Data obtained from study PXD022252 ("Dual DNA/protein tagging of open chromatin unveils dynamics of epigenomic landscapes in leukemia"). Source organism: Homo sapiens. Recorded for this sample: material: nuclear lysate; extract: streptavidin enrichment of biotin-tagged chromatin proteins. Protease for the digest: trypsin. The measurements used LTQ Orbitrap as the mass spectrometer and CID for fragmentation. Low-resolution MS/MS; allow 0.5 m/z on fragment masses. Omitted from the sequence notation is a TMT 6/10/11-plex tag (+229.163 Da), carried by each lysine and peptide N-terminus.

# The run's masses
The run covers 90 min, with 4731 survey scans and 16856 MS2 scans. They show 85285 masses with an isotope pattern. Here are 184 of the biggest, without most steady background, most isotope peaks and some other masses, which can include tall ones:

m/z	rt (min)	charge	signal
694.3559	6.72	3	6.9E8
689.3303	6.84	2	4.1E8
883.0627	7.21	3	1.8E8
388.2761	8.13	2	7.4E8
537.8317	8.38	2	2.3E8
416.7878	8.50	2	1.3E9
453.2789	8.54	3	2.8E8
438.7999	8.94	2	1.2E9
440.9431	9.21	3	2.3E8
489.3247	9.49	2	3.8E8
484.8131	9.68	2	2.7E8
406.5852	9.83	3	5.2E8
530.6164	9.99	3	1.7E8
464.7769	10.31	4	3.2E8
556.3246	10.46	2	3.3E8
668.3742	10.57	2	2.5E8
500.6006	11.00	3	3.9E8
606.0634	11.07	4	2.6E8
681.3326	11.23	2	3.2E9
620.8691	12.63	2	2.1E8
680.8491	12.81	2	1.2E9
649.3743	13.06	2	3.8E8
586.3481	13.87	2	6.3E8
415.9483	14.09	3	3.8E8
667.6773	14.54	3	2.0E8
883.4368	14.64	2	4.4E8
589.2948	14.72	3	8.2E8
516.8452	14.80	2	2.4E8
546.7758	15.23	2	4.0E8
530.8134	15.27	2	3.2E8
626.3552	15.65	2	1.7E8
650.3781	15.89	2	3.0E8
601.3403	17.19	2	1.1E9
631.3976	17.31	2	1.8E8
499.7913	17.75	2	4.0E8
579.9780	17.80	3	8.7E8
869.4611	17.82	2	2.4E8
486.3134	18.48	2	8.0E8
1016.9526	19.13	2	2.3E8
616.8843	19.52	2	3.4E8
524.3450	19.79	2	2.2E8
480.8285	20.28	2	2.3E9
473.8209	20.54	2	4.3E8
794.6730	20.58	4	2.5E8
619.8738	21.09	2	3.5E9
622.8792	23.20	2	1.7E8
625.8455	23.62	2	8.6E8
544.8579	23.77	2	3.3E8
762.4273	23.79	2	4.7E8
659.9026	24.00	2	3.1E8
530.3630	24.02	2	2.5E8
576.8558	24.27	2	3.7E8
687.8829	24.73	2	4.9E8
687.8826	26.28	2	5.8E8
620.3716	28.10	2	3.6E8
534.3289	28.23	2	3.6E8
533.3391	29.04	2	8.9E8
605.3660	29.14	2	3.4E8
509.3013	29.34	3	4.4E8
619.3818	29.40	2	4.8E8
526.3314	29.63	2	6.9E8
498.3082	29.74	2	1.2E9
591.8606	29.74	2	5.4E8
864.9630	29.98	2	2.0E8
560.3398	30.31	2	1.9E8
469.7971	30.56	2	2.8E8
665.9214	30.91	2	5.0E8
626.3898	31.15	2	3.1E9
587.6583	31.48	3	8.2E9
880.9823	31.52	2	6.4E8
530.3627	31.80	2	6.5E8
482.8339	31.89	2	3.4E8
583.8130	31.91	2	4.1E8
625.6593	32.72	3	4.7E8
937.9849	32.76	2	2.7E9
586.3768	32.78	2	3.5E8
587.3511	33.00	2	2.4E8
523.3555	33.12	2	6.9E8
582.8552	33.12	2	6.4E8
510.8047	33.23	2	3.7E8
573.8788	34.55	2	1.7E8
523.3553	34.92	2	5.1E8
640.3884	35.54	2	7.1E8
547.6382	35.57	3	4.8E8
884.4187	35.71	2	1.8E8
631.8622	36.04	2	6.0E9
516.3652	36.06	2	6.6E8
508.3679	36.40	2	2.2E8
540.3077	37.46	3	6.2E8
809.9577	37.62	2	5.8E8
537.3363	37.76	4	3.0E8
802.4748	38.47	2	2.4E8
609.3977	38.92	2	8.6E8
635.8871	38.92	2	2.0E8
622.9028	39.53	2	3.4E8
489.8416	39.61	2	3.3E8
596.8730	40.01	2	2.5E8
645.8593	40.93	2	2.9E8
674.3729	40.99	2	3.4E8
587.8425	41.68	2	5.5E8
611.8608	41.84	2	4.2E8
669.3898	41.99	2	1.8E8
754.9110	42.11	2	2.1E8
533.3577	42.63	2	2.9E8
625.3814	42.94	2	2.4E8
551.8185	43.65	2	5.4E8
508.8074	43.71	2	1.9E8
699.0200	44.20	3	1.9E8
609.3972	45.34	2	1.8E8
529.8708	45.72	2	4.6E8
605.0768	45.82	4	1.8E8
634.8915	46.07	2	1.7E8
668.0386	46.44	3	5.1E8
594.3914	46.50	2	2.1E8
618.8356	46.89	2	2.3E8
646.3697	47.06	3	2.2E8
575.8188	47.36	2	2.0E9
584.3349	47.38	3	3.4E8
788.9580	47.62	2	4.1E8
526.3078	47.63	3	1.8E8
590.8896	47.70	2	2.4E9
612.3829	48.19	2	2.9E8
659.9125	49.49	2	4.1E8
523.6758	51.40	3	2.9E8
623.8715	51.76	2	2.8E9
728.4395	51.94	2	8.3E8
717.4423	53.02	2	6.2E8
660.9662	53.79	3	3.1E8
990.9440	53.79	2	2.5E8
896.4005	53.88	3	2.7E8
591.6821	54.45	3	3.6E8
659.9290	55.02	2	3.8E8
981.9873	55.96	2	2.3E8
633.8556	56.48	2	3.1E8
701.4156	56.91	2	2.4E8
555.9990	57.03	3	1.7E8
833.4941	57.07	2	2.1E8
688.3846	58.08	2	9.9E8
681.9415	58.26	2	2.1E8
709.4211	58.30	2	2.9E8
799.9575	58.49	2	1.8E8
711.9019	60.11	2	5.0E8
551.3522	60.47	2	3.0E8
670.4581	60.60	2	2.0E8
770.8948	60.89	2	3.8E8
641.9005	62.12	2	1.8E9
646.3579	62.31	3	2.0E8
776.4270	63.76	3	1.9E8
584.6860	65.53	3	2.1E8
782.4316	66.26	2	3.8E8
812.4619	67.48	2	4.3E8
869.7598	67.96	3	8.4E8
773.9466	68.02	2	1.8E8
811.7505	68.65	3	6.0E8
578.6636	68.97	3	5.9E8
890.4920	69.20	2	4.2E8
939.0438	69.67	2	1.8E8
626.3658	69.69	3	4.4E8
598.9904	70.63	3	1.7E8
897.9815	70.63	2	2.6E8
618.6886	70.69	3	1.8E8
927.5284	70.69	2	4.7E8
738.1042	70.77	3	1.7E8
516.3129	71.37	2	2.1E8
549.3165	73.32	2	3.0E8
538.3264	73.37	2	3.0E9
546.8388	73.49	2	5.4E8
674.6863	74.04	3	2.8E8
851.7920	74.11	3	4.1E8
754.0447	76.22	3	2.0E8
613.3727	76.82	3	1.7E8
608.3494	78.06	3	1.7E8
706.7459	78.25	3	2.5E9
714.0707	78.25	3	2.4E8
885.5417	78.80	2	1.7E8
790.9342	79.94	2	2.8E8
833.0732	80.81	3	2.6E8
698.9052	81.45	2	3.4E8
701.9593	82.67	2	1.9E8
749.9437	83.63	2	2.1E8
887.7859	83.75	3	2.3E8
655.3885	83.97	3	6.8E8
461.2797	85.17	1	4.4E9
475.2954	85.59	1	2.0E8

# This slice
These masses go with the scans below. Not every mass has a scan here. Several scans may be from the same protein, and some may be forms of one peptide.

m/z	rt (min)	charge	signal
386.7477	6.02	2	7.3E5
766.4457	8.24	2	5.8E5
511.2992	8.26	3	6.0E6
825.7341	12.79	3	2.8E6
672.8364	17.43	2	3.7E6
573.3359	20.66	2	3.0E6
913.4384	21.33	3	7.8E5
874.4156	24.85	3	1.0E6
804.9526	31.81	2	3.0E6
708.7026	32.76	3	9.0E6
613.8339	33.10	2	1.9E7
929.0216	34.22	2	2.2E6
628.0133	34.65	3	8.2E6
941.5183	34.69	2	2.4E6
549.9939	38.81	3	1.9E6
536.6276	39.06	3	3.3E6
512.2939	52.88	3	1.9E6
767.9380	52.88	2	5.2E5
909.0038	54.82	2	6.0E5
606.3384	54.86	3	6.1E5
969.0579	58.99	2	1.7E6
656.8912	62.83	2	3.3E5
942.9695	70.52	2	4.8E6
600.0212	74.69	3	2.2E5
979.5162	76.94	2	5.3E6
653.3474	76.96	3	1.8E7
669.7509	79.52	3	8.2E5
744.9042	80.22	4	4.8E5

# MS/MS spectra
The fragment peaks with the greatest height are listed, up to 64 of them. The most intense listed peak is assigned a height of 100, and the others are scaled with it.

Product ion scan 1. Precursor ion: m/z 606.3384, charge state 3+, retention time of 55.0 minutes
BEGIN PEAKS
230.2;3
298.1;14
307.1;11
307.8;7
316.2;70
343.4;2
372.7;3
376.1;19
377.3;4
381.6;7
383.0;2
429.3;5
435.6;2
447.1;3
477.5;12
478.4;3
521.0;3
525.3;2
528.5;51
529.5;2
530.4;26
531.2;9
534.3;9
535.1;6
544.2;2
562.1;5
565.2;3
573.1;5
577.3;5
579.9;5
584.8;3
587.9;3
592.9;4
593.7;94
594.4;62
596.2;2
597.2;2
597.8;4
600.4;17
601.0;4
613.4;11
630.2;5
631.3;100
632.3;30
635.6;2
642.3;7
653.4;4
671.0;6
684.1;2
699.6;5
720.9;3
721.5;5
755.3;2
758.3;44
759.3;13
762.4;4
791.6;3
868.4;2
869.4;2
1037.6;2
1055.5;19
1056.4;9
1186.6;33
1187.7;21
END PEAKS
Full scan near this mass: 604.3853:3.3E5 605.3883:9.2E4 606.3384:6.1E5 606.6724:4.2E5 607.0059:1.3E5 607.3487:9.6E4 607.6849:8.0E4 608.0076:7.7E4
Top hit: VWSGVPAEMPGTK
Chance of being right: 0.99
From: Protein FAN (NSMAF, Q92636)
Ion assignments: 316.2 -> y4²⁺, 376.1 -> y1, 377.3 -> y1 iso1, 528.5 -> b8²⁺, 530.4 -> y8²⁺, 534.3 -> y3, 579.9 -> y9²⁺, 584.8 -> b9-H2O²⁺, 593.7 -> b9²⁺, 600.4 -> precursor-H2O³⁺, 613.4 -> y4-H2O, 631.3 -> y4, 632.3 -> y4 iso1, 671.0 -> b11²⁺, 721.5 -> b12²⁺, 758.3 -> b5, 759.3 -> b5 iso1, 762.4 -> y5, 1055.5 -> b8, 1056.4 -> b8 iso1, 1186.6 -> b9, 1187.7 -> b9 iso1

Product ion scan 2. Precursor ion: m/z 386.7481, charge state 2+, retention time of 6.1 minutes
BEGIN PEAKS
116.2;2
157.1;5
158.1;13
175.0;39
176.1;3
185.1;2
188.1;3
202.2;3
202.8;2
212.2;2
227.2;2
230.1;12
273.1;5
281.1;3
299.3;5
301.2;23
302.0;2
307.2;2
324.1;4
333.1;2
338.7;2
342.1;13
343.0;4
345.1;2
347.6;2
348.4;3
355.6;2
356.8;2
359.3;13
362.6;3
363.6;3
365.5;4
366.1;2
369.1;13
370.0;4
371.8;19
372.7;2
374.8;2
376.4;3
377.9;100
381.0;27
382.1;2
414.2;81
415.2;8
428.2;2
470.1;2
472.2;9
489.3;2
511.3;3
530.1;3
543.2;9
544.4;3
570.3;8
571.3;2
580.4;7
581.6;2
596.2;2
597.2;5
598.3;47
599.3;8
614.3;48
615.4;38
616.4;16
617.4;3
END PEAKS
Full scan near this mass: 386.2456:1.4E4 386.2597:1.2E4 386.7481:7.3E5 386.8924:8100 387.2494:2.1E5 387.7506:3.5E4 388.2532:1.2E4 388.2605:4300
Top hit: unknown

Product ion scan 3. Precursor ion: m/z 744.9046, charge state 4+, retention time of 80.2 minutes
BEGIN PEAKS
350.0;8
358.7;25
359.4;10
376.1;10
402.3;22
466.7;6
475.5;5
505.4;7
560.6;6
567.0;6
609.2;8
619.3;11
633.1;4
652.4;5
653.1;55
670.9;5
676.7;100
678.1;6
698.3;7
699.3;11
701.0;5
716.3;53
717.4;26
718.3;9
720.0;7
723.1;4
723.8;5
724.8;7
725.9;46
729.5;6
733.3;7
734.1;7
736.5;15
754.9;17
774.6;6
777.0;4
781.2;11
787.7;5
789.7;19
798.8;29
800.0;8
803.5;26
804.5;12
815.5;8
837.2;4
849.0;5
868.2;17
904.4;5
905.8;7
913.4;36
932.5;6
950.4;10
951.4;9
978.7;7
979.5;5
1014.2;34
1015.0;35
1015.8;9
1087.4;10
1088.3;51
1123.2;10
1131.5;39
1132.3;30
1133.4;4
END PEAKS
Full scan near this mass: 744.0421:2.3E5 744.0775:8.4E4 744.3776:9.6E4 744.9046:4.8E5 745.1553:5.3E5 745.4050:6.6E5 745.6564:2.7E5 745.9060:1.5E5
Top hit: QVQNLVFHSLTVTQMAFSPNEK
Chance of being right: 0.99
From: Elongator complex protein 2 (ELP2, Q6IA86)
Ion assignments: 358.7 -> y4²⁺, 376.1 -> y1, 402.3 -> y5²⁺, 505.4 -> y2, 619.3 -> y3, 699.3 -> b4, 716.3 -> y4, 717.4 -> y4 iso1, 789.7 -> b12-H2O²⁺ or b12-NH3²⁺, 798.8 -> b12²⁺, 803.5 -> y5, 804.5 -> y5 iso1, 849.0 -> b13²⁺, 913.4 -> b14²⁺, 932.5 -> y6-H2O, 950.4 -> y6, 978.7 -> b15²⁺, 1014.2 -> b16²⁺, 1087.4 -> b17²⁺, 1131.5 -> b18²⁺

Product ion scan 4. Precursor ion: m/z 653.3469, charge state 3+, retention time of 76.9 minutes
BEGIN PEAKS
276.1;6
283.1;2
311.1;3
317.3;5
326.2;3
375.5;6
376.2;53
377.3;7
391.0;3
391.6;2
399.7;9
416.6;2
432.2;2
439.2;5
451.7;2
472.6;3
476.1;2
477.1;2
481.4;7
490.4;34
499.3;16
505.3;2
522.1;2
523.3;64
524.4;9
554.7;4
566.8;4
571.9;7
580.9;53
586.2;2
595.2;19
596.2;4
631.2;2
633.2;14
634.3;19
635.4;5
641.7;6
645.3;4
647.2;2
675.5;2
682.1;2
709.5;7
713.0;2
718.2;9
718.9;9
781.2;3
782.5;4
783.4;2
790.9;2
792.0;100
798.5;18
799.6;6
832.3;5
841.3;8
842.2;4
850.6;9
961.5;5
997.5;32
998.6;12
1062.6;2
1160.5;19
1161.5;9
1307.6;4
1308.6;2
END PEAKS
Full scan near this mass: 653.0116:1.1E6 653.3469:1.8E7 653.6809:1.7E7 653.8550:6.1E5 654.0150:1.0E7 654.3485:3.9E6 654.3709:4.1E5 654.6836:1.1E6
Top hit: AMYPGTFYFQFK
Chance of being right: 0.99
From: DNA dC->dU-editing enzyme APOBEC-3C (APOBEC3C, Q9NRW3)
Ion assignments: 326.2 -> y3²⁺, 376.2 -> y1, 377.3 -> y1 iso1, 399.7 -> y4²⁺, 416.6 -> b6-H2O²⁺, 432.2 -> b2, 481.4 -> y5²⁺, 490.4 -> b7-H2O²⁺, 499.3 -> b7²⁺, 505.3 -> y2-H2O, 523.3 -> y2, 524.4 -> y2 iso1, 554.7 -> y6²⁺, 571.9 -> b8-H2O²⁺, 580.9 -> b8²⁺, 595.2 -> b3, 634.3 -> y3-NH3 or y8²⁺, 645.3 -> b9-H2O²⁺, 709.5 -> b10-H2O²⁺, 718.2 -> b10²⁺, 792.0 -> b11²⁺, 798.5 -> y4, 799.6 -> y4 iso1, 961.5 -> y5, 997.5 -> b7, 998.6 -> b7 iso1, 1160.5 -> b8, 1161.5 -> b8 iso1, 1307.6 -> b9, 1308.6 -> b9 iso1

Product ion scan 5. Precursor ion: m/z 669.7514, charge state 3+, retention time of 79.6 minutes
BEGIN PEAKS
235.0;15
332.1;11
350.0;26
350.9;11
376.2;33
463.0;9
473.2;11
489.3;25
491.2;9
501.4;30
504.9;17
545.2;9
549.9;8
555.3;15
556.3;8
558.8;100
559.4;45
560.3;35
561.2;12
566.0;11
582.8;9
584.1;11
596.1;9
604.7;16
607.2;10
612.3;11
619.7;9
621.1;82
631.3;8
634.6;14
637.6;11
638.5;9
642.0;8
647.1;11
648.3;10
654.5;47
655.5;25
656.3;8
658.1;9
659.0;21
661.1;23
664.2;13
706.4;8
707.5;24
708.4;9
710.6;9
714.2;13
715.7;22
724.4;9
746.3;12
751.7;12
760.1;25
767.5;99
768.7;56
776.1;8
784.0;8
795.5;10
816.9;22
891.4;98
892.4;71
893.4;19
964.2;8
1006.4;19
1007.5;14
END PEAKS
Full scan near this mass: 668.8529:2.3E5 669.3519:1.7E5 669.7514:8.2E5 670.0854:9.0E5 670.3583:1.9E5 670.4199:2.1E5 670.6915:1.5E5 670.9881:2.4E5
Top hit: IVLVLPHDPSFAIK
Chance of being right: 0.99
From: N-acetyltransferase ESCO2 (ESCO2, Q56NI9)
Ion assignments: 376.2 -> y1, 489.3 -> y2, 501.4 -> b7²⁺, 555.3 -> b3, 558.8 -> b8²⁺, 560.3 -> y3, 561.2 -> y3 iso1, 621.1 -> y9²⁺, 642.0 -> b10-H2O²⁺, 654.5 -> b4, 655.5 -> b4 iso1, 707.5 -> y4, 708.4 -> y4 iso1, 724.4 -> b11²⁺, 760.1 -> b12²⁺, 767.5 -> b5, 768.7 -> b5 iso1, 891.4 -> y6, 892.4 -> y6 iso1

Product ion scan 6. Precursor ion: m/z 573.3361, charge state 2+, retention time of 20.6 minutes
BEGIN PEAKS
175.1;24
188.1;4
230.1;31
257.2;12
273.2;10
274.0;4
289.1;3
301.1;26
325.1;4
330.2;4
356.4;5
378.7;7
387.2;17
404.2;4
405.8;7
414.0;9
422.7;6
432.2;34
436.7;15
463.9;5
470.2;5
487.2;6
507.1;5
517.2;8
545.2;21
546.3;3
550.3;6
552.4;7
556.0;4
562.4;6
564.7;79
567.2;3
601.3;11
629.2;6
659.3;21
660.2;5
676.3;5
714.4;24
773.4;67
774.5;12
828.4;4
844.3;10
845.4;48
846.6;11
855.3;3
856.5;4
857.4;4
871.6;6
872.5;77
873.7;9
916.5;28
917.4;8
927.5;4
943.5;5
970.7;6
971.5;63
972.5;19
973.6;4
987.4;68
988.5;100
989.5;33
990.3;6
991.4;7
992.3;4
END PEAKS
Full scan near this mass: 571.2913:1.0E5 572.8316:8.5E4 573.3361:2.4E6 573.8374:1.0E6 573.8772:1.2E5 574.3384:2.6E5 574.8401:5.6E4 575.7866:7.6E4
Top hit: AMLNNVVR
Chance of being right: 0.99
From: Protein HTATIP2 (HTATIP2, Q9BUP3)
Ion assignments: 175.1 -> y1, 257.2 -> y2-NH3, 273.2 -> a1, 301.1 -> b1, 404.2 -> a2, 432.2 -> b2, 470.2 -> y4-NH3, 487.2 -> y4, 545.2 -> b3, 546.3 -> b3 iso1, 564.7 -> precursor-H2O²⁺, 601.3 -> y5, 659.3 -> b4, 660.2 -> b4 iso1, 714.4 -> y6, 773.4 -> b5, 774.5 -> b5 iso1, 828.4 -> y7-NH3, 845.4 -> y7, 846.6 -> y7 iso1, 855.3 -> b6-NH3, 872.5 -> b6, 971.5 -> b7, 972.5 -> b7 iso1

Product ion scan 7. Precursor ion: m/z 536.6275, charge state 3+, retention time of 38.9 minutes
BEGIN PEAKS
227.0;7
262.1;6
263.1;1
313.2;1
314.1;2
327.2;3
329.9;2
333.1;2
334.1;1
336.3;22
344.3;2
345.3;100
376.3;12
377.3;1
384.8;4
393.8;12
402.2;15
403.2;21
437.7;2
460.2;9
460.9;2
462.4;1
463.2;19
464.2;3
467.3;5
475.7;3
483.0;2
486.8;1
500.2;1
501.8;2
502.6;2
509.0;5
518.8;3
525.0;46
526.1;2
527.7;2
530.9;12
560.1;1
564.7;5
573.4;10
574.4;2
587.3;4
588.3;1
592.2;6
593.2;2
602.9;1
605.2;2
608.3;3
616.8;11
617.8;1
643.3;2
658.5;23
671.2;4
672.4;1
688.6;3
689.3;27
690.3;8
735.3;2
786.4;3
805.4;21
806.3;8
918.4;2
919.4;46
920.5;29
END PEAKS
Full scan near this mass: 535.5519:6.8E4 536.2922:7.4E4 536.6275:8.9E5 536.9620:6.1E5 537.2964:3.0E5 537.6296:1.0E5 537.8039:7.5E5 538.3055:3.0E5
Top hit: DLEAFNPESK
Chance of being right: 0.99
From: BCL-6 corepressor (BCOR, Q6W2J9)
Ion assignments: 345.3 -> b1 or y4²⁺, 376.3 -> y1, 377.3 -> y1 iso1, 402.2 -> y5²⁺, 403.2 -> b5²⁺, 460.2 -> b6²⁺, 463.2 -> y2, 464.2 -> y2 iso1, 475.7 -> y6²⁺, 509.0 -> b7²⁺, 530.9 -> precursor-H2O³⁺, 573.4 -> b8²⁺, 587.3 -> b3, 588.3 -> b3 iso1, 592.2 -> y3, 593.2 -> y3 iso1, 616.8 -> b9²⁺, 671.2 -> y4-H2O, 672.4 -> y4-H2O iso1, 689.3 -> y4, 690.3 -> y4 iso1, 786.4 -> y5-NH3, 805.4 -> b5, 806.3 -> b5 iso1, 919.4 -> b6, 920.5 -> b6 iso1

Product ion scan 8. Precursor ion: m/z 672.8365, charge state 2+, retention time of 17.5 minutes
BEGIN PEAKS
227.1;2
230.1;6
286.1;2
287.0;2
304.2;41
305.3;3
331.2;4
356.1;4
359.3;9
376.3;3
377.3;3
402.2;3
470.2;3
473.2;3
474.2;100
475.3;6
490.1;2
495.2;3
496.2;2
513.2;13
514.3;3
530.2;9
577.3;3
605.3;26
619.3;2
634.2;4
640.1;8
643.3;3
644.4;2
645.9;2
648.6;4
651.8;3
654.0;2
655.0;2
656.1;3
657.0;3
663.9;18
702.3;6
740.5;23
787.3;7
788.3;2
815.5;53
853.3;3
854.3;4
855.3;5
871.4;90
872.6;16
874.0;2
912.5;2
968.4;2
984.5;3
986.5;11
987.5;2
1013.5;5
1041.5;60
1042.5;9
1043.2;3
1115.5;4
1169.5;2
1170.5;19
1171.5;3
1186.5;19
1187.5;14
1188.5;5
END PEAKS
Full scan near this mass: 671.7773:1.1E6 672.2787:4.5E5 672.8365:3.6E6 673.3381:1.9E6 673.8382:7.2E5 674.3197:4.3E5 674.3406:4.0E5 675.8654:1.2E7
Top hit: EDMPLPEER
Chance of being right: 0.99
From: Histone acetyltransferase KAT6A (KAT6A, Q92794)
Ion assignments: 286.1 -> y2-H2O, 304.2 -> y2, 331.2 -> a1, 359.3 -> b1, 474.2 -> b2, 475.3 -> b2 iso1, 513.2 -> y4-NH3, 514.3 -> y4-NH3 iso1, 530.2 -> y4, 577.3 -> a3, 605.3 -> b3, 643.3 -> y5, 663.9 -> precursor-H2O²⁺, 702.3 -> b4, 740.5 -> y6, 815.5 -> b5, 871.4 -> y7, 872.6 -> y7 iso1, 912.5 -> b6, 968.4 -> y8-H2O, 986.5 -> y8, 987.5 -> y8 iso1, 1013.5 -> a7, 1041.5 -> b7, 1042.5 -> b7 iso1, 1170.5 -> b8, 1171.5 -> b8 iso1

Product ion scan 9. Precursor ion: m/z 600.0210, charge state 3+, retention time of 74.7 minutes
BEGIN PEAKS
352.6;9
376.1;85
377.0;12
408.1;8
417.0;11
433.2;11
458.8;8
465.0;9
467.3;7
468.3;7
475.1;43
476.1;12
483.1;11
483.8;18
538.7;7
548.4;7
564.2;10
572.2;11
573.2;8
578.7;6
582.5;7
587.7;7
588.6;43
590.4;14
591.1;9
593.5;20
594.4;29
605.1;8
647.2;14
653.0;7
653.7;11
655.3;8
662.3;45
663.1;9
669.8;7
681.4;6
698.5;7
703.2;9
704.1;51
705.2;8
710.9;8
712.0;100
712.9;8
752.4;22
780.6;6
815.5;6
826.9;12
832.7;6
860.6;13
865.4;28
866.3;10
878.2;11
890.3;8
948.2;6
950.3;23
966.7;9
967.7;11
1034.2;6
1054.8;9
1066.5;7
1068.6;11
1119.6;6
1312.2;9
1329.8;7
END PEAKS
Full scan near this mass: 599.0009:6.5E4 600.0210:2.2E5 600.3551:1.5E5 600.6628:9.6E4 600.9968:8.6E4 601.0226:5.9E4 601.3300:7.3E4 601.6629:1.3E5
Top hit: LFYVLTQNDVK
Chance of being right: 0.99
From: Histone acetyltransferase KAT6A (KAT6A, Q92794)
Ion assignments: 352.6 -> y4²⁺, 376.1 -> y1, 377.0 -> y1 iso1, 417.0 -> y5²⁺, 433.2 -> b5²⁺, 467.3 -> y6²⁺, 475.1 -> y2, 476.1 -> y2 iso1, 483.8 -> b6²⁺, 538.7 -> b7-H2O²⁺, 564.2 -> y8-H2O²⁺, 572.2 -> y3-H2O, 590.4 -> y3, 605.1 -> b8²⁺, 662.3 -> b9²⁺, 704.1 -> y4, 705.2 -> y4 iso1, 712.0 -> b10²⁺, 752.4 -> b4, 865.4 -> b5, 866.3 -> b5 iso1

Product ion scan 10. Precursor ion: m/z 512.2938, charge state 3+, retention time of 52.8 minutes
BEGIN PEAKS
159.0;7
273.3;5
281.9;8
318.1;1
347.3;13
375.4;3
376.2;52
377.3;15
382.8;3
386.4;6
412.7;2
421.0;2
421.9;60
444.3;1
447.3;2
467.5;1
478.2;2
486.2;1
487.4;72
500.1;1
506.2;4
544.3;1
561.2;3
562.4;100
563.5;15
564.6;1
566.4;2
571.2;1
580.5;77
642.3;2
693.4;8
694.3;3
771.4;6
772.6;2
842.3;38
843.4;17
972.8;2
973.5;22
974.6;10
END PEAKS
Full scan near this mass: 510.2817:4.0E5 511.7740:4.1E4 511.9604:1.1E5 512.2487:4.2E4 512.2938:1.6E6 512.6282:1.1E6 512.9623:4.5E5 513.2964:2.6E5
Top hit: TLPTEAMWK
Chance of being right: 0.99
From: U3 small nucleolar RNA-associated protein 6 homolog (UTP6, Q9NYH9)
Ion assignments: 159.0 -> imm(W), 281.9 -> y2²⁺, 347.3 -> y3²⁺, 376.2 -> y1, 377.3 -> y1 iso1, 382.8 -> y4²⁺, 386.4 -> b5²⁺, 421.9 -> b6²⁺, 487.4 -> b7²⁺, 562.4 -> y2, 563.5 -> y2 iso1, 580.5 -> b8²⁺, 642.3 -> b4, 693.4 -> y3, 694.3 -> y3 iso1, 771.4 -> b5, 772.6 -> b5 iso1, 842.3 -> b6, 843.4 -> b6 iso1, 973.5 -> b7, 974.6 -> b7 iso1

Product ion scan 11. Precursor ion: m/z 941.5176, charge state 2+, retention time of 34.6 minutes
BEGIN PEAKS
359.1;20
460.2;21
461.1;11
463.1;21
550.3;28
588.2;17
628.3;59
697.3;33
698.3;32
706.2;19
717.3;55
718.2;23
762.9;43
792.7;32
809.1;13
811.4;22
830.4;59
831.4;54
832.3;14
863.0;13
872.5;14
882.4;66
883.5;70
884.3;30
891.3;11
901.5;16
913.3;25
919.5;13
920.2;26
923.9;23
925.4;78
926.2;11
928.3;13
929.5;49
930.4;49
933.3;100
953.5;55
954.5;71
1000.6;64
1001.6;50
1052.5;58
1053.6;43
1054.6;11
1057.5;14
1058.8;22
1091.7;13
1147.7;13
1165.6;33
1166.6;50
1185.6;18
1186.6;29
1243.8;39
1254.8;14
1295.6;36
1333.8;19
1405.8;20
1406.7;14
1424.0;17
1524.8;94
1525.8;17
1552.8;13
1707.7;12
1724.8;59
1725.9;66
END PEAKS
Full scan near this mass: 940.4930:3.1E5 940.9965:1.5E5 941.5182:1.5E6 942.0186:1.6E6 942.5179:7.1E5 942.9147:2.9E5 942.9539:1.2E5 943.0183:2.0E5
Top hit: TEQELVAGQFSSK
Chance of being right: 0.99
From: Retroelement silencing factor 1 (RESF1, Q9HCM1)
Ion assignments: 460.2 -> b2, 463.1 -> y2, 550.3 -> y3, 588.2 -> b3, 697.3 -> y4, 717.3 -> b4, 718.2 -> b4 iso1, 830.4 -> b5, 882.4 -> y6, 901.5 -> a6, 929.5 -> b6, 933.3 -> precursor-NH3²⁺, 953.5 -> y7, 1000.6 -> b7, 1001.6 -> b7 iso1, 1052.5 -> y8, 1053.6 -> y8 iso1, 1057.5 -> b8, 1147.7 -> y9-H2O, 1165.6 -> y9, 1185.6 -> b9, 1405.8 -> y11-NH3, 1406.7 -> y11-NH3 iso1

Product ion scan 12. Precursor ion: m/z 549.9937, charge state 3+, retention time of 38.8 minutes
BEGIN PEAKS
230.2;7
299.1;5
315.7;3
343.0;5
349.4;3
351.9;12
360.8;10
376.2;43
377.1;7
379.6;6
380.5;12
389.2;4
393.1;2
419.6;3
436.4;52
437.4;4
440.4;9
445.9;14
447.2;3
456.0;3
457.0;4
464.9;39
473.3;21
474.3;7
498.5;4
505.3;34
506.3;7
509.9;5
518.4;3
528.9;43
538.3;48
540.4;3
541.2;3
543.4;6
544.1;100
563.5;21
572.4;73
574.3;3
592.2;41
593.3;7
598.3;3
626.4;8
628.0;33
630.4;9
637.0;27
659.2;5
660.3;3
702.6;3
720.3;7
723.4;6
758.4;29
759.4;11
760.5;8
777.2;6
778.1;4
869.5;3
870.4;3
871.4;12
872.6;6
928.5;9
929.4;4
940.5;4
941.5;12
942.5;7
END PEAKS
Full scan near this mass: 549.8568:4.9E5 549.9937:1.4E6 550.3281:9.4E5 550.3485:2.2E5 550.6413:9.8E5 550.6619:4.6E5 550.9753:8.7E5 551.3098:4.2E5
Top hit: LSSIQLGQSEK
Chance of being right: 0.99
From: Tubulin monoglutamylase TTLL4 (TTLL4, Q14679)
Ion assignments: 360.8 -> y4²⁺, 376.2 -> y1, 377.1 -> y1 iso1, 379.6 -> b5²⁺, 389.2 -> y5²⁺, 436.4 -> b6²⁺, 445.9 -> y6²⁺, 464.9 -> b7²⁺, 505.3 -> y2, 506.3 -> y2 iso1, 509.9 -> y7²⁺, 528.9 -> b8²⁺, 544.1 -> precursor-H2O³⁺, 563.5 -> b9-H2O²⁺, 572.4 -> b9²⁺, 574.3 -> y3-H2O, 592.2 -> y3, 593.3 -> y3 iso1, 628.0 -> b10-H2O²⁺, 630.4 -> b4, 637.0 -> b10²⁺, 720.3 -> y4, 758.4 -> b5, 759.4 -> b5 iso1, 871.4 -> b6, 872.6 -> b6 iso1, 928.5 -> b7, 929.4 -> b7 iso1

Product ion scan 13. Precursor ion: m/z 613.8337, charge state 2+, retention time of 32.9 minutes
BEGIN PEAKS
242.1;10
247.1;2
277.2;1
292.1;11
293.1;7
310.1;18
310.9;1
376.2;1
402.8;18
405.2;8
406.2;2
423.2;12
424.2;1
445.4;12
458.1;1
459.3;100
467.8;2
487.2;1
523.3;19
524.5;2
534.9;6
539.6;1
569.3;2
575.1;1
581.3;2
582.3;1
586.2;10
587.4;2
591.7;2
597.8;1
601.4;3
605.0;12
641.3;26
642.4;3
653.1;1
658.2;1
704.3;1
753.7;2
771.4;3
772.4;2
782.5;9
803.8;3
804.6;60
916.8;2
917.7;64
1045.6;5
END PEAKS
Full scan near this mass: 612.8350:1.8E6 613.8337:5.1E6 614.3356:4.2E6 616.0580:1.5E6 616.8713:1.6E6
Top hit: SQPVYIQY
Chance of being right: 0.99
From: Polypyrimidine tract-binding protein 3 (PTBP3, O95758)
Ion assignments: 292.1 -> y2-H2O, 310.1 -> y2, 405.2 -> y3-H2O, 423.2 -> y3, 424.2 -> y3 iso1, 445.4 -> b2, 586.2 -> y4, 587.4 -> y4 iso1, 605.0 -> precursor-H2O²⁺, 641.3 -> b4, 642.4 -> b4 iso1, 782.5 -> y6, 804.6 -> b5, 917.7 -> b6, 1045.6 -> b7

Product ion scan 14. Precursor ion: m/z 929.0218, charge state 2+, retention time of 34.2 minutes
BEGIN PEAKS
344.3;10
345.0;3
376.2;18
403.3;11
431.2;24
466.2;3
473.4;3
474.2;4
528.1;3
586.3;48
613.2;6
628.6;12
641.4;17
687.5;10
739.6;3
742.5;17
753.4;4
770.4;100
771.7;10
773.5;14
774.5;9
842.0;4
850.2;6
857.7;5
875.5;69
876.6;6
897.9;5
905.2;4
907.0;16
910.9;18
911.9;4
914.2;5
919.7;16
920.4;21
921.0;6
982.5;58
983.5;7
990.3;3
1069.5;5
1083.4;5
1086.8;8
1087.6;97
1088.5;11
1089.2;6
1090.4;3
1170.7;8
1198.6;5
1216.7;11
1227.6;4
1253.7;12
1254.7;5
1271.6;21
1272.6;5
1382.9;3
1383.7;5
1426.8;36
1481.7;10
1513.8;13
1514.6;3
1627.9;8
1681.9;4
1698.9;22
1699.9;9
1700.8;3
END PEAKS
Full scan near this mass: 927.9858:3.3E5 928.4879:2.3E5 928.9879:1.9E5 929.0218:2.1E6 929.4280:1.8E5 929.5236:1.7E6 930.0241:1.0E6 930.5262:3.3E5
Top hit: NSPLEPDTSTPLK
Chance of being right: 0.99
From: Histone acetyltransferase KAT6A (KAT6A, Q92794)
Ion assignments: 344.3 -> b1, 376.2 -> y1, 403.3 -> a2, 431.2 -> b2, 528.1 -> b3, 586.3 -> y3, 613.2 -> a4, 641.4 -> b4, 687.5 -> y4, 742.5 -> a5, 753.4 -> b5-NH3, 770.4 -> b5, 774.5 -> y5, 875.5 -> y6, 876.6 -> y6 iso1, 982.5 -> b7, 983.5 -> b7 iso1, 1069.5 -> y8-H2O, 1083.4 -> b8, 1087.6 -> y8, 1088.5 -> y8 iso1, 1170.7 -> b9, 1198.6 -> y9-H2O, 1216.7 -> y9, 1253.7 -> b10-H2O, 1254.7 -> b10-H2O iso1, 1271.6 -> b10, 1272.6 -> b10 iso1, 1426.8 -> y11, 1481.7 -> b12, 1513.8 -> y12, 1514.6 -> y12 iso1

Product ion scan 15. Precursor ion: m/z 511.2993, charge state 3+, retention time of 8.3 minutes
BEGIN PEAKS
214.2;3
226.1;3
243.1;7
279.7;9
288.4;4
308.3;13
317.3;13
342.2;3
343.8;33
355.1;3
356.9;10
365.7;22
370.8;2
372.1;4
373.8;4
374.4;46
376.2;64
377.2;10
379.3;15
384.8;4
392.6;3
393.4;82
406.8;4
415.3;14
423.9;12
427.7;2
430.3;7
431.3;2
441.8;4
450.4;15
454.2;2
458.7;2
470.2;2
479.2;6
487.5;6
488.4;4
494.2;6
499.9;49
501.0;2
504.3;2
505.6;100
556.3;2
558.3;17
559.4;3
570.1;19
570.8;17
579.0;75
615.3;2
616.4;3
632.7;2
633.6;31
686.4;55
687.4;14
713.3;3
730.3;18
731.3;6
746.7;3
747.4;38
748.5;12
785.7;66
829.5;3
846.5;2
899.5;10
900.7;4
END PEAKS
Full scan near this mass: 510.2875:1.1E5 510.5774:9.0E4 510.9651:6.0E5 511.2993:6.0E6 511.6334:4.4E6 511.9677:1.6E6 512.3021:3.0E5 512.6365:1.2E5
Top hit: TVQQVNQEK
Chance of being right: 0.99
From: DNA repair protein RAD50 (RAD50, Q92878)
Ion assignments: 279.7 -> b3²⁺, 317.3 -> y3²⁺, 343.8 -> b4²⁺, 365.7 -> y4-NH3²⁺ or y4-H2O²⁺, 374.4 -> y4²⁺, 376.2 -> y1, 377.2 -> y1 iso1, 393.4 -> b5²⁺, 423.9 -> y5²⁺, 430.3 -> b2, 431.3 -> b2 iso1, 450.4 -> b6²⁺, 505.6 -> precursor-H2O³⁺, 558.3 -> b3, 559.4 -> b3 iso1, 579.0 -> b8²⁺, 616.4 -> y3-NH3, 686.4 -> b4, 687.4 -> b4 iso1, 747.4 -> y4, 748.5 -> y4 iso1, 829.5 -> y5-NH3, 846.5 -> y5, 899.5 -> b6, 900.7 -> b6 iso1

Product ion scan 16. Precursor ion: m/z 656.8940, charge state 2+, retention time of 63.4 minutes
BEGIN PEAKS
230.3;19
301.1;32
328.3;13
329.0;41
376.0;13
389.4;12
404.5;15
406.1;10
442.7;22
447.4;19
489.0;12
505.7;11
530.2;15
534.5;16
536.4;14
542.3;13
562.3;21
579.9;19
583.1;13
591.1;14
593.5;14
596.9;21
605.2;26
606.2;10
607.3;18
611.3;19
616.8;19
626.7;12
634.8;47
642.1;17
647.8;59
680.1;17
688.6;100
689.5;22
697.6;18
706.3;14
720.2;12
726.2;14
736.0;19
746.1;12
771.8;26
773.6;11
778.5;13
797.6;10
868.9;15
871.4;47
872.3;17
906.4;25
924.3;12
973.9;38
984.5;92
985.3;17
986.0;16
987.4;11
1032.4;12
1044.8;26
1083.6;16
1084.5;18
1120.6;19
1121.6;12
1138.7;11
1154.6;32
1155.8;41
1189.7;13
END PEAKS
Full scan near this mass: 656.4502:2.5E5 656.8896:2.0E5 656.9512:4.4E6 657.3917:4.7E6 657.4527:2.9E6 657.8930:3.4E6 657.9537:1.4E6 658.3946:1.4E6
Top hit: VIYTAFTLR
Chance of being right: 0.99
From: Pseudouridylate synthase PUS7L (PUS7L, Q9H0K6)
Ion assignments: 301.1 -> a1, 329.0 -> b1, 536.4 -> y4, 605.2 -> b3, 606.2 -> b3 iso1, 607.3 -> y5, 647.8 -> precursor-H2O²⁺, 706.3 -> b4, 871.4 -> y7, 872.3 -> y7 iso1, 906.4 -> b6-H2O, 924.3 -> b6, 984.5 -> y8, 985.3 -> y8 iso1, 1120.6 -> b8-H2O, 1121.6 -> b8-H2O iso1, 1138.7 -> b8

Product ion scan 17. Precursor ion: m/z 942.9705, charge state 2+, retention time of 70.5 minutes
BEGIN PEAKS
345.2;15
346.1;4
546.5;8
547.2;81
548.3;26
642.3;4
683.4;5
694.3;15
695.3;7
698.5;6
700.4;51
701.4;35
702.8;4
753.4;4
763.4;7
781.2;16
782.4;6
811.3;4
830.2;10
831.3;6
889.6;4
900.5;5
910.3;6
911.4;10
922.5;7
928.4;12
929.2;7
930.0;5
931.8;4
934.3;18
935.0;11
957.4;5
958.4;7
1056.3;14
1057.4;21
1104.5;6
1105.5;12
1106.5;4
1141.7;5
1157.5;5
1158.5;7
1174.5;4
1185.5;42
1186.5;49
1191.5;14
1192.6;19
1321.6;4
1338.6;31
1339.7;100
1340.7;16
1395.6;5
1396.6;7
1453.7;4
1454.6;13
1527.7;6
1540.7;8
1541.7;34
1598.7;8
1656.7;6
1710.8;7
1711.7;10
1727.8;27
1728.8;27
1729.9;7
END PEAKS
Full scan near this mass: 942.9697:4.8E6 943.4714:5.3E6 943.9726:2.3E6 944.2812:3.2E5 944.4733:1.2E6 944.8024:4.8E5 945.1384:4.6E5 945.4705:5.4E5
Top hit: DSDFSFQEPIMALR
Chance of being right: 0.99
From: Serine-protein kinase ATM (ATM, Q13315)
Ion assignments: 345.2 -> b1, 547.2 -> b3, 548.3 -> b3 iso1, 683.4 -> y6-NH3, 694.3 -> b4, 695.3 -> b4 iso1, 700.4 -> y6, 753.4 -> a5, 763.4 -> b5-H2O, 781.2 -> b5, 910.3 -> b6-H2O, 911.4 -> b6-NH3, 928.4 -> b6, 929.2 -> b6 iso1, 957.4 -> y8, 1056.3 -> b7, 1104.5 -> y9, 1157.5 -> a8, 1174.5 -> y10-NH3, 1185.5 -> b8, 1191.5 -> y10, 1321.6 -> y11-NH3, 1338.6 -> y11, 1395.6 -> b10, 1453.7 -> y12, 1540.7 -> y13, 1710.8 -> b13

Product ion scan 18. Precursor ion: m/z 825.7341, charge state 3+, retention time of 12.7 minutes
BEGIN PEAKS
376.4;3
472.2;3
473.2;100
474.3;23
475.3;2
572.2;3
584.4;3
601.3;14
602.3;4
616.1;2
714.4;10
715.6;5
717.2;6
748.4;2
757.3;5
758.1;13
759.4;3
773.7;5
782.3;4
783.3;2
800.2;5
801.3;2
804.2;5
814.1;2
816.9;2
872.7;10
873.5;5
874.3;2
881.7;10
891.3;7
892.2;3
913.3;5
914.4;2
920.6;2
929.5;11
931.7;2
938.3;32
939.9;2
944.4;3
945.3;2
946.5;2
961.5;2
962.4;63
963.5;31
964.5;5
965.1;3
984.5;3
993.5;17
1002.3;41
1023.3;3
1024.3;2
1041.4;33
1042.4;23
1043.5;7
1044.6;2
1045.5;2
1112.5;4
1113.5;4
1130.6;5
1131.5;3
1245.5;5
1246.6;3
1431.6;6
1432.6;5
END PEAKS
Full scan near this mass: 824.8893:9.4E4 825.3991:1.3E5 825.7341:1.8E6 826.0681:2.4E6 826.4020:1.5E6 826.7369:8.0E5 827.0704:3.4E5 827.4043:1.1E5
Top hit: DENESSAPADGEGGSELQPK
Chance of being right: 0.99
From: Telomeric repeat-binding factor 2 (TERF2, Q15554)
Ion assignments: 376.4 -> y1, 473.2 -> y2, 584.4 -> y3-NH3, 601.3 -> y3, 602.3 -> y3 iso1, 714.4 -> y4, 715.6 -> y4 iso1, 717.2 -> b4, 757.3 -> y13²⁺, 804.2 -> b5, 872.7 -> b16-H2O²⁺, 881.7 -> b16²⁺, 891.3 -> b6, 892.2 -> b6 iso1, 938.3 -> b17²⁺, 962.4 -> b7, 963.5 -> b7 iso1, 1002.3 -> b18²⁺, 1041.4 -> b19-H2O²⁺ or b8-H2O, 1112.5 -> b9-H2O, 1130.6 -> b9, 1131.5 -> b9 iso1, 1245.5 -> b10, 1246.6 -> b10 iso1, 1431.6 -> b12, 1432.6 -> b12 iso1

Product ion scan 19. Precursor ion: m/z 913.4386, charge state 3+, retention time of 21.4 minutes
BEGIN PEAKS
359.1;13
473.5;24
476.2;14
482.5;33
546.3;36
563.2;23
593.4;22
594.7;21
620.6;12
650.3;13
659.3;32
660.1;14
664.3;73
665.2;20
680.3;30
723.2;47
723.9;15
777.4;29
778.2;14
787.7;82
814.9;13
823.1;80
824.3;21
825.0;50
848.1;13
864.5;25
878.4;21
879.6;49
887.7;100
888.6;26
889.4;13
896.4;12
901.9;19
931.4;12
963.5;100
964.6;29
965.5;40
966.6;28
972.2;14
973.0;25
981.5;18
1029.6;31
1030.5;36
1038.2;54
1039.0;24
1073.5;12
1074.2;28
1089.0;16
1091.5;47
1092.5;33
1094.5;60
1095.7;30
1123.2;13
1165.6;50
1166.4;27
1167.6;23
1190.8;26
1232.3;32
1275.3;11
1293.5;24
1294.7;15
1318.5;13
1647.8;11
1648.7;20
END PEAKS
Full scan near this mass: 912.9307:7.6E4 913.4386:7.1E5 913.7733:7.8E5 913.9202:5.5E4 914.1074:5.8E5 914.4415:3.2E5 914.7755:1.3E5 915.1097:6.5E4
Top hit: EPHSPADQPEQQAESTLTSAETR
Chance of being right: 0.99
From: Zinc finger protein 106 (ZNF106, Q9H2Y7)
Ion assignments: 359.1 -> b1, 476.2 -> y4, 482.5 -> b7²⁺, 546.3 -> b8²⁺, 563.2 -> y5, 593.4 -> b3, 594.7 -> b9²⁺, 659.3 -> b10²⁺, 664.3 -> y6, 665.2 -> y6 iso1, 680.3 -> b4, 723.2 -> b11²⁺, 777.4 -> y7 or b5, 787.7 -> b12²⁺, 823.1 -> b13²⁺, 878.4 -> y8, 887.7 -> b14²⁺, 931.4 -> b15²⁺, 963.5 -> b7, 964.6 -> b7 iso1, 965.5 -> y9, 966.6 -> y9 iso1, 981.5 -> y18²⁺ or b16²⁺, 1038.2 -> b17²⁺, 1073.5 -> y20²⁺ or b8-H2O, 1089.0 -> b18²⁺, 1091.5 -> b8, 1092.5 -> b8 iso1, 1094.5 -> y10, 1095.7 -> y10 iso1, 1123.2 -> b19-H2O²⁺, 1165.6 -> y11, 1166.4 -> y11 iso1, 1190.8 -> y22²⁺, 1232.3 -> b21²⁺, 1293.5 -> y12, 1647.8 -> y15

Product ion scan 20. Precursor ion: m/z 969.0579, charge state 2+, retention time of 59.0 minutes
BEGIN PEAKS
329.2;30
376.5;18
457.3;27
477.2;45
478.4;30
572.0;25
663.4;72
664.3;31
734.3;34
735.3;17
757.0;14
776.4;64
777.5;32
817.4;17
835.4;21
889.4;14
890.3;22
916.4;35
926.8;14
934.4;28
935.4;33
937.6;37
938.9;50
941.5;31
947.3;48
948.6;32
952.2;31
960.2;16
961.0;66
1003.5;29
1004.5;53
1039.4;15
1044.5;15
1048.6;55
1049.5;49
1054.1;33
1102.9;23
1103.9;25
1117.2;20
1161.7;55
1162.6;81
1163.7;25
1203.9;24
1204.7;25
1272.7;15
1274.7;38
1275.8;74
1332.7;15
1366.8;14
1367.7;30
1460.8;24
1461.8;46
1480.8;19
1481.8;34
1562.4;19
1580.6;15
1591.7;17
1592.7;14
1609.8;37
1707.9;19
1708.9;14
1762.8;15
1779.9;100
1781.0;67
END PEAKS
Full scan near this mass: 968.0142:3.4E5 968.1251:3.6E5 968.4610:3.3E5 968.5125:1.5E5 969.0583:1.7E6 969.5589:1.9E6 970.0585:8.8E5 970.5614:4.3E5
Top hit: VQNYTVNILGETK
Chance of being right: 0.99
From: Activity-dependent neuroprotector homeobox protein 2 (ADNP2, Q6IQ32)
Ion assignments: 329.2 -> b1, 376.5 -> y1, 457.3 -> b2, 477.2 -> y2, 663.4 -> y4, 664.3 -> y4 iso1, 734.3 -> b4, 735.3 -> b4 iso1, 776.4 -> y5, 777.5 -> y5 iso1, 817.4 -> b5-H2O, 835.4 -> b5, 889.4 -> y6, 916.4 -> b6-H2O, 934.4 -> b6, 960.2 -> precursor-H2O²⁺, 961.0 -> precursor-NH3²⁺, 1003.5 -> y7, 1048.6 -> b7, 1102.9 -> y8, 1161.7 -> b8, 1203.9 -> y9, 1274.7 -> b9, 1366.8 -> y10, 1460.8 -> b11, 1480.8 -> y11

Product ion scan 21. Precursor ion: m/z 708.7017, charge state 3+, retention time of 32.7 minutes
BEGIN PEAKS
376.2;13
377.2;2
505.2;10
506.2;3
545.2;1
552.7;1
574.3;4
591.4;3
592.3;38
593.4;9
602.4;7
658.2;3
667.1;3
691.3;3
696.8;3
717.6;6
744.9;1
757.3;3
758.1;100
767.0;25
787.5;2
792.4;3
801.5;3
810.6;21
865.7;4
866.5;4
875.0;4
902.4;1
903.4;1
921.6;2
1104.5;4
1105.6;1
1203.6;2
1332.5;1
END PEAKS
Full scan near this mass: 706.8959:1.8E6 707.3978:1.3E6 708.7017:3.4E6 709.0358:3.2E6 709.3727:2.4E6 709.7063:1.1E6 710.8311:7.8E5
Top hit: SEVIEDSDVETVSEK
Chance of being right: 0.99
From: N-acetyltransferase ESCO2 (ESCO2, Q56NI9)
Ion assignments: 376.2 -> y1, 377.2 -> y1 iso1, 505.2 -> y2, 506.2 -> y2 iso1, 545.2 -> b3, 574.3 -> y3-H2O, 592.3 -> y3, 593.4 -> y3 iso1, 602.4 -> b9²⁺, 691.3 -> y4, 717.6 -> b11²⁺, 758.1 -> b12-H2O²⁺, 767.0 -> b12²⁺, 787.5 -> b5, 792.4 -> y5, 801.5 -> b13-H2O²⁺, 810.6 -> b13²⁺, 875.0 -> b14²⁺, 902.4 -> b6, 921.6 -> y6, 1104.5 -> b8, 1105.6 -> b8 iso1, 1203.6 -> b9, 1332.5 -> b10

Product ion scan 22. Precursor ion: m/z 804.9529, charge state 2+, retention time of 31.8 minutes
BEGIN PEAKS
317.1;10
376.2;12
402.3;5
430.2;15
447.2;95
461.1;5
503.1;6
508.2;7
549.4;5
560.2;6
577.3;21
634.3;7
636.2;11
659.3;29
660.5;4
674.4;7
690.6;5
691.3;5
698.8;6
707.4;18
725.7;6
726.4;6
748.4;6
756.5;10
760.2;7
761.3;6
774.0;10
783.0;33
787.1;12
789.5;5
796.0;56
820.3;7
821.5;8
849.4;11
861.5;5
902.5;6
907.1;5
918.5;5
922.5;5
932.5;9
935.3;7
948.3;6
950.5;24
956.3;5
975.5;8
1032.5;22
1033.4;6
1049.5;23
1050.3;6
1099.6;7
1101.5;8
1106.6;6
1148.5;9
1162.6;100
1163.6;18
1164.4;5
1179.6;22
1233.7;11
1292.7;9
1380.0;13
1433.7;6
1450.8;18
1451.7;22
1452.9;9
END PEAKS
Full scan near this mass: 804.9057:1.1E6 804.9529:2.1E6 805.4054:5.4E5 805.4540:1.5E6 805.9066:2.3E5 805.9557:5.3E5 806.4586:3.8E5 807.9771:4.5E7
Top hit: SLFGGGTTPDAK
Chance of being right: 0.99
From: Hypoxia up-regulated protein 1 (HYOU1, Q9Y4L1)
Ion assignments: 317.1 -> b1, 376.2 -> y1, 402.3 -> a2, 430.2 -> b2, 447.2 -> y2, 549.4 -> a3, 577.3 -> b3, 634.3 -> b4, 659.3 -> y4, 660.5 -> y4 iso1, 674.4 -> b5-NH3, 691.3 -> b5, 748.4 -> b6, 796.0 -> precursor-H2O²⁺, 821.5 -> a7, 849.4 -> b7, 861.5 -> y6, 918.5 -> y7, 922.5 -> a8, 932.5 -> b8-H2O, 950.5 -> b8, 975.5 -> y8, 1032.5 -> y9, 1033.4 -> y9 iso1, 1162.6 -> b10, 1163.6 -> b10 iso1, 1179.6 -> y10, 1233.7 -> b11, 1292.7 -> y11

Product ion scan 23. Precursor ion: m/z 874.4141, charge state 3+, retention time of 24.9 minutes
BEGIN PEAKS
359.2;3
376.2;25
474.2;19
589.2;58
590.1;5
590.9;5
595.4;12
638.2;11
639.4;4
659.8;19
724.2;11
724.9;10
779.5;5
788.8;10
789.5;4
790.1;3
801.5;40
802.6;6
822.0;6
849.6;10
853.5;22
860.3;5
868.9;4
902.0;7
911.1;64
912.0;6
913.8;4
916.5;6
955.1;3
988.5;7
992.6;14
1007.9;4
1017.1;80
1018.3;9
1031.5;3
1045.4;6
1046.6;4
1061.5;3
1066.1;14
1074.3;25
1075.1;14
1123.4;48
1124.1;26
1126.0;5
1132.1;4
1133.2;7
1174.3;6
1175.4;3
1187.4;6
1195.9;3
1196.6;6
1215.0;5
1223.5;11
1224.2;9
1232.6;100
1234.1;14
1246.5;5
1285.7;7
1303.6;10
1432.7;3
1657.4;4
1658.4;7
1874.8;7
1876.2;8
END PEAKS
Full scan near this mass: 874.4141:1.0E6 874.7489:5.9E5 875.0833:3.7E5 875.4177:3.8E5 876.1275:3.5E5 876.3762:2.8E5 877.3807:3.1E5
Top hit: EDDGKGEEEEEDYFDK
Chance of being right: 0.99
From: Zinc finger protein 106 (ZNF106, Q9H2Y7)
Ion assignments: 359.2 -> b1, 376.2 -> y1, 474.2 -> b2, 589.2 -> b3, 590.1 -> b3 iso1, 595.4 -> b7²⁺, 638.2 -> y3, 659.8 -> b8²⁺, 724.2 -> b9²⁺, 788.8 -> b10²⁺, 801.5 -> y4, 802.6 -> y4 iso1, 853.5 -> b11²⁺, 902.0 -> b12-H2O²⁺, 911.1 -> b12²⁺, 916.5 -> y5, 988.5 -> y12²⁺, 992.6 -> b13²⁺, 1007.9 -> y13-H2O²⁺, 1017.1 -> y13²⁺, 1045.4 -> y6, 1066.1 -> b14²⁺, 1074.3 -> y14²⁺, 1123.4 -> b15²⁺, 1132.1 -> y15²⁺, 1303.6 -> y8

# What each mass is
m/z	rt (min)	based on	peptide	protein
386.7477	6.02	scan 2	unassigned	-
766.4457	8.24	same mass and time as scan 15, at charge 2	TVQQVNQEK	RAD50
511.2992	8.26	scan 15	TVQQVNQEK	RAD50
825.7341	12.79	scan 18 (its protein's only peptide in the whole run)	DENESSAPADGEGGSELQPK	TERF2 (rests on one peptide)
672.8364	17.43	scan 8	EDMPLPEER	KAT6A
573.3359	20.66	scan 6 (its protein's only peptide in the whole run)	AMLNNVVR	HTATIP2 (rests on one peptide)
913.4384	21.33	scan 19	EPHSPADQPEQQAESTLTSAETR	ZNF106
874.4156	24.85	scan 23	EDDGKGEEEEEDYFDK	ZNF106
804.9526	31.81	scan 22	SLFGGGTTPDAK	HYOU1
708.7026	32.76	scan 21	SEVIEDSDVETVSEK	ESCO2
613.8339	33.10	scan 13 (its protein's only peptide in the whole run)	SQPVYIQY	PTBP3 (rests on one peptide)
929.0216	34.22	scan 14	NSPLEPDTSTPLK	KAT6A
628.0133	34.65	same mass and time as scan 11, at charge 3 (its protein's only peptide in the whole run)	TEQELVAGQFSSK	RESF1 (rests on one peptide)
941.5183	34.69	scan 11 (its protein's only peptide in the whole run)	TEQELVAGQFSSK	RESF1 (rests on one peptide)
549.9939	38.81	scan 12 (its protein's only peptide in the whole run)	LSSIQLGQSEK	TTLL4 (rests on one peptide)
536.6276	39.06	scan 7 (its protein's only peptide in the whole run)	DLEAFNPESK	BCOR (rests on one peptide)
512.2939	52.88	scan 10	TLPTEAMWK	UTP6
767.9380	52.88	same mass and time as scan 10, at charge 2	TLPTEAMWK	UTP6
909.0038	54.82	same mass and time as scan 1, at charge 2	VWSGVPAEMPGTK	NSMAF
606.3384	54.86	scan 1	VWSGVPAEMPGTK	NSMAF
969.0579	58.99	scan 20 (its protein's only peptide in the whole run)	VQNYTVNILGETK	ADNP2 (rests on one peptide)
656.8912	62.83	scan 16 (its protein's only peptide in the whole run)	VIYTAFTLR	PUS7L (rests on one peptide)
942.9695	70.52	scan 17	DSDFSFQEPIMALR	ATM
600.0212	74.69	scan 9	LFYVLTQNDVK	KAT6A
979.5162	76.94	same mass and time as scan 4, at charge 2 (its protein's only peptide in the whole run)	AMYPGTFYFQFK	APOBEC3C (rests on one peptide)
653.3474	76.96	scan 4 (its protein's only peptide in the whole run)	AMYPGTFYFQFK	APOBEC3C (rests on one peptide)
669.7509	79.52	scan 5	IVLVLPHDPSFAIK	ESCO2
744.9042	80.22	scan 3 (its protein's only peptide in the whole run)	QVQNLVFHSLTVTQMAFSPNEK	ELP2 (rests on one peptide)

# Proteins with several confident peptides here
- Scans 5 and 21: 2 peptides of N-acetyltransferase ESCO2 (ESCO2, Q56NI9). These scans cover residues 238-252 and 437-450 of its 601 residues.
- Scans 8, 9 and 14: 3 peptides of Histone acetyltransferase KAT6A (KAT6A, Q92794). These scans cover residues 614-624, 1135-1147 and 1215-1223 of its 2004 residues.
- Scans 19 and 23: 2 peptides of Zinc finger protein 106 (ZNF106, Q9H2Y7). These scans cover residues 54-69 and 1325-1347 of its 1883 residues.